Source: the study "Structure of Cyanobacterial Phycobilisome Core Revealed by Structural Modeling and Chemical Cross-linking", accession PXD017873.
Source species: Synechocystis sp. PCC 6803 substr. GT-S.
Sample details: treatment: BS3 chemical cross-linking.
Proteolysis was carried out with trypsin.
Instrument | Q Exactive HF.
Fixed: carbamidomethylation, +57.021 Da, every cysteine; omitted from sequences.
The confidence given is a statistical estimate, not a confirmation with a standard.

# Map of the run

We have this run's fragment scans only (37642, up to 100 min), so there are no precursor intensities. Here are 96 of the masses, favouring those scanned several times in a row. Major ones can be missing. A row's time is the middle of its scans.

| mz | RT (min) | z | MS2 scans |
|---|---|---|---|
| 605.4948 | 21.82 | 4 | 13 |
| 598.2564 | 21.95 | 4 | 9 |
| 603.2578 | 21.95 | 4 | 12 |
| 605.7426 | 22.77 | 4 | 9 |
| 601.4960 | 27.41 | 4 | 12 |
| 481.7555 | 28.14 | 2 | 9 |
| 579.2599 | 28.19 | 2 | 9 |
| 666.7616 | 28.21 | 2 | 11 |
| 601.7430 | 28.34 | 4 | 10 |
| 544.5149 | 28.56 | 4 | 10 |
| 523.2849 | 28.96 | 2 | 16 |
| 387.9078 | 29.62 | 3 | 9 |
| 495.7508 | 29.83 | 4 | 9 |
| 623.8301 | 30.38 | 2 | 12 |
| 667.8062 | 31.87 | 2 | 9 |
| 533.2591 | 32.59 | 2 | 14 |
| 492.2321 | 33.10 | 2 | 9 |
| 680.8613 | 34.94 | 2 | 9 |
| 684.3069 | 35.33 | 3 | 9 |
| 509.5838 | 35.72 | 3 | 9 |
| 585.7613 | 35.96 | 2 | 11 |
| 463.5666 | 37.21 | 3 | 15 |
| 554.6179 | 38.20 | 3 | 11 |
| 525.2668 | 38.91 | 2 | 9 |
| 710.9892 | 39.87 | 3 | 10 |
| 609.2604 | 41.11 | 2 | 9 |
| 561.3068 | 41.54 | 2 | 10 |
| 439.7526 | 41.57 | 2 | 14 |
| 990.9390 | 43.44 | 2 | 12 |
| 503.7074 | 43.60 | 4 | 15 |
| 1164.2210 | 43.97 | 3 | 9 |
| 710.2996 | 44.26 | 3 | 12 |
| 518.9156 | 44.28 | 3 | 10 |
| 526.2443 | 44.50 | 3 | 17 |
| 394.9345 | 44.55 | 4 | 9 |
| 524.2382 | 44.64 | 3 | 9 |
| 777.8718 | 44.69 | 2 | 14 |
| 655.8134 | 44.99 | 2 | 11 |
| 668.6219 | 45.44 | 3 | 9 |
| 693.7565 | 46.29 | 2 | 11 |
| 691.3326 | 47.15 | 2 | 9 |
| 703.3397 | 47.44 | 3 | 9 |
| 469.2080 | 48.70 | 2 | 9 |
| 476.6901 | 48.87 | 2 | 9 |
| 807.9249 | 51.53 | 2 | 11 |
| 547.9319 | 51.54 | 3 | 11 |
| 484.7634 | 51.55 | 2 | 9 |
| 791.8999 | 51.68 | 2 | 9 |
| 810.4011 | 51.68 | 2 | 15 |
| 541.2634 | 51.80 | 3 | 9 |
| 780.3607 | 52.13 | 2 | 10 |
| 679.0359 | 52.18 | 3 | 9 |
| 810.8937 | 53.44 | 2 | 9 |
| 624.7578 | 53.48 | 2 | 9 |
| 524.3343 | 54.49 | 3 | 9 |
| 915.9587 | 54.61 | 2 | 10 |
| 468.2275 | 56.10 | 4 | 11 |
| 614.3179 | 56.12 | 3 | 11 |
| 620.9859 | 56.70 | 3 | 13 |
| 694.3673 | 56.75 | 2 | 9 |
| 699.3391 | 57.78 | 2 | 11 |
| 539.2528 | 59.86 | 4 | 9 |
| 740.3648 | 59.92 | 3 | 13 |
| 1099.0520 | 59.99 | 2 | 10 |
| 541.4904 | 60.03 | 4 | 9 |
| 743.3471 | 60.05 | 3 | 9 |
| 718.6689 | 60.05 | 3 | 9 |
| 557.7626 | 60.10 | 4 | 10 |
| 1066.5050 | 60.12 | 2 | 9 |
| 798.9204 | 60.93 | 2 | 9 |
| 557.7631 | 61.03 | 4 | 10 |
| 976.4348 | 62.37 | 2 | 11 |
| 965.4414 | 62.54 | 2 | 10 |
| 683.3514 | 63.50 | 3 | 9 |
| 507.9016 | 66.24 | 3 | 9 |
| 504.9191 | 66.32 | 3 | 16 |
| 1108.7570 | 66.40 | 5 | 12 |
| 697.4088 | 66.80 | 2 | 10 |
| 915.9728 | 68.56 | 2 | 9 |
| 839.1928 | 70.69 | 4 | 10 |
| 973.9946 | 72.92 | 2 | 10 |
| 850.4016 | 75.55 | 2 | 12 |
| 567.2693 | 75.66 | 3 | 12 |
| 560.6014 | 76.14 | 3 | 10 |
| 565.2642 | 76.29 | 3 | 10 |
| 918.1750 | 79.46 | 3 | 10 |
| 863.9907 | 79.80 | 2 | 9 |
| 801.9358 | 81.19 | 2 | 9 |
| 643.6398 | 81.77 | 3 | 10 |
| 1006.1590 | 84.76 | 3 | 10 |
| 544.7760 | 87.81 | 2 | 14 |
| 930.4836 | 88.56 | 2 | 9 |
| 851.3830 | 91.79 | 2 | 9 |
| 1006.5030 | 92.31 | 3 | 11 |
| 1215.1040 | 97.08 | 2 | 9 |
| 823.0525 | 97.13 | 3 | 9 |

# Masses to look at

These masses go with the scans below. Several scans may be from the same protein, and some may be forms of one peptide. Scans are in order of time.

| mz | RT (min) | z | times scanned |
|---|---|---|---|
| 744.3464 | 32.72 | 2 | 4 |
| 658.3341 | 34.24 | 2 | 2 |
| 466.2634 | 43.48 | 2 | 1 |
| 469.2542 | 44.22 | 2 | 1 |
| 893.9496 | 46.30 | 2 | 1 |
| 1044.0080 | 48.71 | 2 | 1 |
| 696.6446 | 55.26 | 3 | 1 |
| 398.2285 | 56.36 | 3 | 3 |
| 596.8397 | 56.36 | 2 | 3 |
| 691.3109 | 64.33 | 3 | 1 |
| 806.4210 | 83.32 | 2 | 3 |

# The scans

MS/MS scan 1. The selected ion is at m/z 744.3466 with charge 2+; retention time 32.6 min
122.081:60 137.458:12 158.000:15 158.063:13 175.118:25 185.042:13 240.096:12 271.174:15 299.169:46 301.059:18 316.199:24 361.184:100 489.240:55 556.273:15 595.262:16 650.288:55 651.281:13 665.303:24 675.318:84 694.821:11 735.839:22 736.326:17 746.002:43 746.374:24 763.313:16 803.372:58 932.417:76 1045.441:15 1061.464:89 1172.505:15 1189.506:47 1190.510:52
Explained peaks: 175.118 -> y1 +R; 361.184 -> y3 +GE; 489.240 -> y4 +Q; 675.318 -> y5 +W; 803.372 -> y6 +Q; 932.417 -> y7 +E; 1061.464 -> y8 +E; 1189.506 -> y9 +Q; 595.262 -> y9^2; 299.169 -> b3 +LGQ; 556.273 -> b5 +QE; 1172.505 -> y9-NH3; 650.288 -> y10-H2O^2; 271.174 -> a3; 735.839 -> prec-NH3^2; 1190.510 -> y9 M+1
Top hit: LGQQEEQWQGER [very high, 99%]
From: DNA ligase (lig, P73196)

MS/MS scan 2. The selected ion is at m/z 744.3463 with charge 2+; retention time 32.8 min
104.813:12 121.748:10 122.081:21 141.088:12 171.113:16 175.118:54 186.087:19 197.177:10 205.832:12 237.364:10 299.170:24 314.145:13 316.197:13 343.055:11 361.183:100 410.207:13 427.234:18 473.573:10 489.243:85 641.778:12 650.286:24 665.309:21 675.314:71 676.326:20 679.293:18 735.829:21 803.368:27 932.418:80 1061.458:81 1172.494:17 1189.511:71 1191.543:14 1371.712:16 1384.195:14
Same precursor as scan 1 and at about the same time. Recurring here: scan 1's y1, y3, y4, y5, y6, y7, y8 and y9.
Explained peaks: 175.118 -> y1 +R; 361.183 -> y3 +GE; 489.243 -> y4 +Q; 675.314 -> y5 +W; 803.368 -> y6 +Q; 932.418 -> y7 +E; 1061.458 -> y8 +E; 1189.511 -> y9 +Q; 171.113 -> b2 +LG; 299.170 -> b3 +Q; 427.234 -> b4 +Q; 1172.494 -> y9-NH3; 650.286 -> y10-H2O^2; 679.293 -> y11-NH3^2; 410.207 -> b4-NH3; 735.829 -> prec-NH3^2; 186.087 -> int GQ; 314.145 -> int GQQ
Top hit: LGQQEEQWQGER [very high, 99%]
From: DNA ligase (lig, P73196)

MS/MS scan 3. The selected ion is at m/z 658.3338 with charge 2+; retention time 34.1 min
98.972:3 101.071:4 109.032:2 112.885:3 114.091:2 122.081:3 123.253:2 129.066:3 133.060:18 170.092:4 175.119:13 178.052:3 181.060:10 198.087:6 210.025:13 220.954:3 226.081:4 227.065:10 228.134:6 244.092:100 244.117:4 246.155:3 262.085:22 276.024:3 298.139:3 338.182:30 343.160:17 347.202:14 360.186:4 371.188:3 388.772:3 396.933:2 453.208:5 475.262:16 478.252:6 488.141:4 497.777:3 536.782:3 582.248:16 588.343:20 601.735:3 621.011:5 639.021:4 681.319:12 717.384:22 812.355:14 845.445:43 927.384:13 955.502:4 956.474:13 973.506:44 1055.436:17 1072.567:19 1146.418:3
Explained peaks: 175.119 -> y1 +R; 246.155 -> y2 +A; 347.202 -> y3 +T; 475.262 -> y4 +Q; 588.343 -> y5 +L; 717.384 -> y6 +E; 845.445 -> y7 +Q; 973.506 -> y8 +Q; 1072.567 -> y9 +V; 536.782 -> y9^2; 244.092 -> b2 +DQ; 343.160 -> b3 +V; 955.502 -> y8-H2O; 956.474 -> y8-NH3; 478.252 -> y8-H2O^2; 226.081 -> b2-H2O; 227.065 -> b2-NH3; 453.208 -> b4-H2O; 582.248 -> b5-NH3; 228.134 -> int QV; 101.071 -> Q immonium
Top hit: DQVQQELQTAR [very high, 99%]
From: DNA ligase (lig, P73196)

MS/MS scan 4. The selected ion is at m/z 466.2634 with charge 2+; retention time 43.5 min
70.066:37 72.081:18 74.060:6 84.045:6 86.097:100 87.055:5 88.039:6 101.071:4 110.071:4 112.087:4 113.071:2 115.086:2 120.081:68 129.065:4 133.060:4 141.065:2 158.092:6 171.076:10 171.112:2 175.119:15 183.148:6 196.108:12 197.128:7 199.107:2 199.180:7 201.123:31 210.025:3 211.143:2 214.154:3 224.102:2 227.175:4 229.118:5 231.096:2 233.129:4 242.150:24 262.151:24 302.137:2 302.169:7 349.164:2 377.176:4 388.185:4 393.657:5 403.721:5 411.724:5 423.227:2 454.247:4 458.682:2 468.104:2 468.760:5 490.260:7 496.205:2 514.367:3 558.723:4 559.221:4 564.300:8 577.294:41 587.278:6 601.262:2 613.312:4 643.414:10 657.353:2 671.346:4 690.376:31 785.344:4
Explained peaks: 175.119 -> y1 +R; 262.151 -> y2 +S; 377.176 -> y3 +D; 490.260 -> y4 +L; 577.294 -> y5 +S; 690.376 -> y6 +L; 129.065 -> b2 +GA; 242.150 -> b3 +I; 158.092 -> y1-NH3; 101.071 -> a2; 214.154 -> a3; 199.180 -> int IL-CO; 201.123 -> int LS; 227.175 -> int IL; 229.118 -> int LD; 86.097 -> L/I immonium; 88.039 -> D immonium; 112.087 -> R-NH3 immonium
Top hit: GAILSLDSR [very high, 99%]
From: Slr0731 protein (slr0731, P72675)

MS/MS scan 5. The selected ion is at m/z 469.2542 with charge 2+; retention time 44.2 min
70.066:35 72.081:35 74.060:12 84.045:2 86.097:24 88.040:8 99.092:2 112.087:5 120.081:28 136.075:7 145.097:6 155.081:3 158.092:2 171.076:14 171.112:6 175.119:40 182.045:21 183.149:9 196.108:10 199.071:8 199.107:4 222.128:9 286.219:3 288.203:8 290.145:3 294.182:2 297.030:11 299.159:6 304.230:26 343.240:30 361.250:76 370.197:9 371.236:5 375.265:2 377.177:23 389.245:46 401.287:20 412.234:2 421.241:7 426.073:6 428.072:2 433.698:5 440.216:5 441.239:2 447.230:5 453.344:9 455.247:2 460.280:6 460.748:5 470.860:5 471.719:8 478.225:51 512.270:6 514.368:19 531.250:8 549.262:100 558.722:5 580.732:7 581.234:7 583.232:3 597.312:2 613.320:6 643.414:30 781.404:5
Explained peaks: none
Top hit: not identified

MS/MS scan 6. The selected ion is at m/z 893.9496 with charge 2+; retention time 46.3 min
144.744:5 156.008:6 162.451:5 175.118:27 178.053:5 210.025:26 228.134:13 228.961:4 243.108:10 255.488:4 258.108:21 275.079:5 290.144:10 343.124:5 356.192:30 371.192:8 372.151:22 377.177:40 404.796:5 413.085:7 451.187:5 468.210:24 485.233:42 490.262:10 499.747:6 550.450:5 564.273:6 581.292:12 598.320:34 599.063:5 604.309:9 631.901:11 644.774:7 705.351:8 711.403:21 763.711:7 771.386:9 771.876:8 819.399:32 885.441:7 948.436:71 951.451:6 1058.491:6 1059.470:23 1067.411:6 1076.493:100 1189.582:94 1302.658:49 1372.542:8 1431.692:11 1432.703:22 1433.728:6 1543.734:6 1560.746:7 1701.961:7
Explained peaks: 175.118 -> y1 +R; 290.144 -> y2 +D; 377.177 -> y3 +S; 490.262 -> y4 +L; 604.309 -> y5 +N; 705.351 -> y6 +T; 819.399 -> y7 +N; 948.436 -> y8 +E; 1076.493 -> y9 +Q; 1189.582 -> y10 +L; 1302.658 -> y11 +L; 1431.692 -> y12 +E; 228.134 -> b2 +LN; 356.192 -> b3 +Q; 485.233 -> b4 +E; 598.320 -> b5 +L; 711.403 -> b6 +L; 1058.491 -> y9-H2O; 1059.470 -> y9-NH3; 771.386 -> y13-H2O^2; 771.876 -> y13-NH3^2; 468.210 -> b4-NH3; 581.292 -> b5-NH3; 885.441 -> prec-NH3^2; 243.108 -> int NQ; 258.108 -> int QE; 371.192 -> int QEL; 372.151 -> int NQE
Top hit: LNQELLQENTNLSDR [very high, 99%]
From: DNA ligase (lig, P73196)

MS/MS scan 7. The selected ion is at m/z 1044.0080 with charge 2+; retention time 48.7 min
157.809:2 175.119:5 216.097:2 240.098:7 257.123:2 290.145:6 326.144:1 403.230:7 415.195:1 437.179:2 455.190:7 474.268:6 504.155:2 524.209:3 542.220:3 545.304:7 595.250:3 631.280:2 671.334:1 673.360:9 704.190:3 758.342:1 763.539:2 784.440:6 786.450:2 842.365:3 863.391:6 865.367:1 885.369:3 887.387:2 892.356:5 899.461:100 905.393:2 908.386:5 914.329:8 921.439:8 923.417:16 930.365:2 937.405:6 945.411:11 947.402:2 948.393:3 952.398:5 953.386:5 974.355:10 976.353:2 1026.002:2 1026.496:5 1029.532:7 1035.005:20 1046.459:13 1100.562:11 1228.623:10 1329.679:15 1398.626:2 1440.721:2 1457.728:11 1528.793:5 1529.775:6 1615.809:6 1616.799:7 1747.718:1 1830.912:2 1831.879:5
Explained peaks: 175.119 -> y1 +R; 290.145 -> y2 +D; 403.230 -> y3 +L; 474.268 -> y4 +A; 545.304 -> y5 +A; 673.360 -> y6 +Q; 786.450 -> y7 +L; 1029.532 -> y9 +EN; 1100.562 -> y10 +A; 1228.623 -> y11 +Q; 1329.679 -> y12 +T; 1457.728 -> y13 +Q; 1528.793 -> y14 +A; 1615.809 -> y15 +S; 1830.912 -> y17 +SQ; 257.123 -> b2 +QQ; 758.342 -> b7; 1440.721 -> y13-NH3; 240.098 -> b2-NH3; 326.144 -> b3-H2O; 455.190 -> b4-NH3; 542.220 -> b5-NH3; 842.365 -> b8-NH3; 1035.005 -> prec-H2O^2; 415.195 -> int QSAQ; 1616.799 -> y15 M+1
Top hit: QQSQSAQTQAENLQAALDR [very high, 99%]
From: DNA ligase (lig, P73196)

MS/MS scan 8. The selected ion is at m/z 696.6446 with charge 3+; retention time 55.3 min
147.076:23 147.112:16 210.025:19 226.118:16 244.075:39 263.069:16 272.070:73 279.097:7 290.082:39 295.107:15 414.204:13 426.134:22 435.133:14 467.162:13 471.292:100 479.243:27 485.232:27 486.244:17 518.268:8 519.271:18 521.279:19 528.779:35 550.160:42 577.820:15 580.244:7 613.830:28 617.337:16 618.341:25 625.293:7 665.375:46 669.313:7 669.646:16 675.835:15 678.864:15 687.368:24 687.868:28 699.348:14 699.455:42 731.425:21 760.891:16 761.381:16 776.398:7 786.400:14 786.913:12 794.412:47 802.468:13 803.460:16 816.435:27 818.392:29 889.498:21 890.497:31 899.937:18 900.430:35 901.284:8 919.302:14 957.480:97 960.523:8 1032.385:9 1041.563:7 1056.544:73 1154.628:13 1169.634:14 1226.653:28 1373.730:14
Explained peaks: 147.112 -> y1 +K; 471.292 -> y4 +PNL; 665.375 -> y6 +GH; 794.412 -> y7 +E; 957.480 -> y8 +Y; 479.243 -> y8^2; 1056.544 -> y9 +V; 528.779 -> y9^2; 1169.634 -> y10 +I; 1226.653 -> y11 +G; 613.830 -> y11^2; 1373.730 -> y12 +F; 687.368 -> y12^2; 760.891 -> y13^2 +M[+15.9949]; 818.392 -> y14^2 +D; 899.937 -> y15^2 +Y; 290.082 -> b2 +EC; 919.302 -> b7; 1032.385 -> b8 +I; 776.398 -> y7-H2O; 678.864 -> y12-NH3^2; 786.400 -> y14-CH4SO^2; 272.070 -> b2-H2O; 435.133 -> b3-H2O; 550.160 -> b4-H2O; 901.284 -> b7-H2O; 263.069 -> int DM[+15.9949]; 279.097 -> int YD; 426.134 -> int YDM[+15.9949]; 467.162 -> int DM[+15.9949]FG; 687.868 -> y12^2 M+1
Top hit: ECYDM[+15.9949]FGIVYEGHPNLK [very high, 99%]
From: NAD(P)H-quinone oxidoreductase subunit J (ndhJ, P19125)

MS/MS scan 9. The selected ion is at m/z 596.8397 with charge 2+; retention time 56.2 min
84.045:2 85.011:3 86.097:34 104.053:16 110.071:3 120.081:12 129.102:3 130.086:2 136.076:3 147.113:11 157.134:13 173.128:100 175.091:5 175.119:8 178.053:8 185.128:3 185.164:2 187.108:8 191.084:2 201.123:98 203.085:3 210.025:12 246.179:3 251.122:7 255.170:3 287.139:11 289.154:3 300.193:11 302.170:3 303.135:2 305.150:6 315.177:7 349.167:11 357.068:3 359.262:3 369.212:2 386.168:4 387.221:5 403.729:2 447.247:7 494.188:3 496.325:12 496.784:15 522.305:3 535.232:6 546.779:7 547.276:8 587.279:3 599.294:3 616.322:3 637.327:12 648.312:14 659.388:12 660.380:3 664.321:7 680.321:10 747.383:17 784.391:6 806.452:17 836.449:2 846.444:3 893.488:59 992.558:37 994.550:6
Explained peaks: 147.113 -> y1 +K; 246.179 -> y2 +V; 359.262 -> y3 +L; 496.325 -> y4 +H; 659.388 -> y5 +Y; 806.452 -> y6 +F; 403.729 -> y6^2; 893.488 -> y7 +S; 447.247 -> y7^2; 992.558 -> y8 +V; 496.784 -> y8^2; 201.123 -> b2 +SL; 300.193 -> b3 +V; 387.221 -> b4 +S; 129.102 -> y1-H2O; 130.086 -> y1-NH3; 369.212 -> b4-H2O; 173.128 -> a2; 187.108 -> int VS; 535.232 -> int SFYH; 86.097 -> L/I immonium; 110.071 -> H immonium; 120.081 -> F immonium; 136.076 -> Y immonium
Top hit: SLVSFYHLVK [very high, 99%]
From: NAD(P)H-quinone oxidoreductase subunit J (ndhJ, P19125)

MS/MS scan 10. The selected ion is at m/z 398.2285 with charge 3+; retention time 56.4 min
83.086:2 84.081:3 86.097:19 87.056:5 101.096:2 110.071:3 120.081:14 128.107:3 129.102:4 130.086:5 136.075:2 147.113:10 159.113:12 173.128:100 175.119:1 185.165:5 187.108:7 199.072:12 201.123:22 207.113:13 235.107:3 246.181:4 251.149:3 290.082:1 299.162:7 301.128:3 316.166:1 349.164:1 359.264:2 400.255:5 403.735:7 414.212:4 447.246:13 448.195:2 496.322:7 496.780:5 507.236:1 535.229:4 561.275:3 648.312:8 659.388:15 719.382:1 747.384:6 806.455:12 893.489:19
Same neutral mass as scan 9, at another charge and at about the same time. Recurring here: that scan's y3, y4, y5, y6, y6^2, y7, y7^2 and y8^2.
Explained peaks: 147.113 -> y1 +K; 246.181 -> y2 +V; 359.264 -> y3 +L; 496.322 -> y4 +H; 659.388 -> y5 +Y; 806.455 -> y6 +F; 403.735 -> y6^2; 893.489 -> y7 +S; 447.246 -> y7^2; 496.780 -> y8^2 +V; 201.123 -> b2 +SL; 129.102 -> y1-H2O; 130.086 -> y1-NH3; 173.128 -> a2; 159.113 -> int VS-CO; 187.108 -> int VS; 207.113 -> int SF-CO; 235.107 -> int SF; 251.149 -> int HL; 301.128 -> int YH; 414.212 -> int YHL; 448.195 -> int FYH; 535.229 -> int SFYH; 84.081 -> K-NH3 immonium; 86.097 -> L/I immonium; 110.071 -> H immonium; 120.081 -> F immonium; 136.075 -> Y immonium
Top hit: SLVSFYHLVK [very high, 99%]
From: NAD(P)H-quinone oxidoreductase subunit J (ndhJ, P19125)

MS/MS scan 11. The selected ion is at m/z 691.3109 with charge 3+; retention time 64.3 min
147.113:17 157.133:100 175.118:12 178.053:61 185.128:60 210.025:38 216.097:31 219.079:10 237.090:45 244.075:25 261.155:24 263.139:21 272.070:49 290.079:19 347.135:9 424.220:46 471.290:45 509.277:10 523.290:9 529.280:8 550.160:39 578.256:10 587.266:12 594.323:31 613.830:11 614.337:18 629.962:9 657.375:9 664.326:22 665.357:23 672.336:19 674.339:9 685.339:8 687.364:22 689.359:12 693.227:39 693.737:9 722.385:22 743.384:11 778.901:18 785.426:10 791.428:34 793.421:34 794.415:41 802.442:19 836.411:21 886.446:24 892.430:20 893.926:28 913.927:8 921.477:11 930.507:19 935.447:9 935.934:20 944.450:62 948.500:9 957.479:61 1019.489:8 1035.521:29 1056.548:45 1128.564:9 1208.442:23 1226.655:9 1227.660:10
Relative to scan 8, this peptide measures about 16.00 Da lighter. The peaks in common include scan 8's y1, y4, y7, y8, y9, y11, y11^2 and y12^2.
Explained peaks: 147.113 -> y1 +K; 471.290 -> y4 +PNL; 794.415 -> y7 +EGH; 957.479 -> y8 +Y; 1056.548 -> y9 +V; 1226.655 -> y11 +GI; 613.830 -> y11^2; 687.364 -> y12^2 +F; 290.079 -> b2 +EC; 272.070 -> b2-H2O; 550.160 -> b4-H2O; 1227.660 -> y11 M+1
Top hit: ECYDMFGIVYEGHPNLK [very high, 99%]
From: NAD(P)H-quinone oxidoreductase subunit J (ndhJ, P19125)

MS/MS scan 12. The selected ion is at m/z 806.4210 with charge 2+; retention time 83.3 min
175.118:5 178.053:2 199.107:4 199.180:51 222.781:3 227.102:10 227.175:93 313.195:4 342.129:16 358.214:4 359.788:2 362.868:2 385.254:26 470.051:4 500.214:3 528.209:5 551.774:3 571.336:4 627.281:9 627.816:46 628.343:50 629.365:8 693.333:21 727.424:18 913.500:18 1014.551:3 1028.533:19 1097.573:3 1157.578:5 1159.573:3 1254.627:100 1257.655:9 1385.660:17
Explained peaks: 175.118 -> y1 +R; 385.254 -> y3 +PL; 571.336 -> y4 +W; 727.424 -> y6 +VG; 913.500 -> y7 +W; 1028.533 -> y8 +D; 1157.578 -> y9 +E; 1254.627 -> y10 +P; 627.816 -> y10^2; 1385.660 -> y11 +M; 693.333 -> y11^2; 227.175 -> b2 +IL; 358.214 -> b3 +M; 199.180 -> a2; 199.107 -> int PE-CO; 227.102 -> int PE; 342.129 -> int PED; 528.209 -> int PEDW
Top hit: ILMPEDWVGWPLR [very high, 99%]
From: NAD(P)H-quinone oxidoreductase subunit J (ndhJ, P19125)

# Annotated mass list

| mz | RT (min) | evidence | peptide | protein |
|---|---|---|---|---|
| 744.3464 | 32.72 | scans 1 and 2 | LGQQEEQWQGER | lig |
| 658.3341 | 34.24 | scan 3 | DQVQQELQTAR | lig |
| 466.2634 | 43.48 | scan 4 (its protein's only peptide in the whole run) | GAILSLDSR | Slr0731 protein (P72675) (rests on one peptide) |
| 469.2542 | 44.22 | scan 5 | unassigned | - |
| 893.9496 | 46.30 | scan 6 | LNQELLQENTNLSDR | lig |
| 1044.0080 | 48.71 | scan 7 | QQSQSAQTQAENLQAALDR | lig |
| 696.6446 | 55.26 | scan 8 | ECYDM[+15.9949]FGIVYEGHPNLK | ndhJ |
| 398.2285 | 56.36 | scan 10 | SLVSFYHLVK | ndhJ |
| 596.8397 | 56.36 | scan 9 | SLVSFYHLVK | ndhJ |
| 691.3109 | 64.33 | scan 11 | ECYDMFGIVYEGHPNLK | ndhJ |
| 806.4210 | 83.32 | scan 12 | ILMPEDWVGWPLR | ndhJ |

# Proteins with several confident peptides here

- Scans 1, 2, 3, 6 and 7: 4 peptides of DNA ligase (lig, P73196). These scans cover residues 136-150 and 234-275 of its 562 residues.
- Scans 8, 9, 10, 11 and 12: 3 peptides of NAD(P)H-quinone oxidoreductase subunit J (ndhJ, P19125). These scans cover residues 85-94, 134-150 and 152-164 of its 179 residues.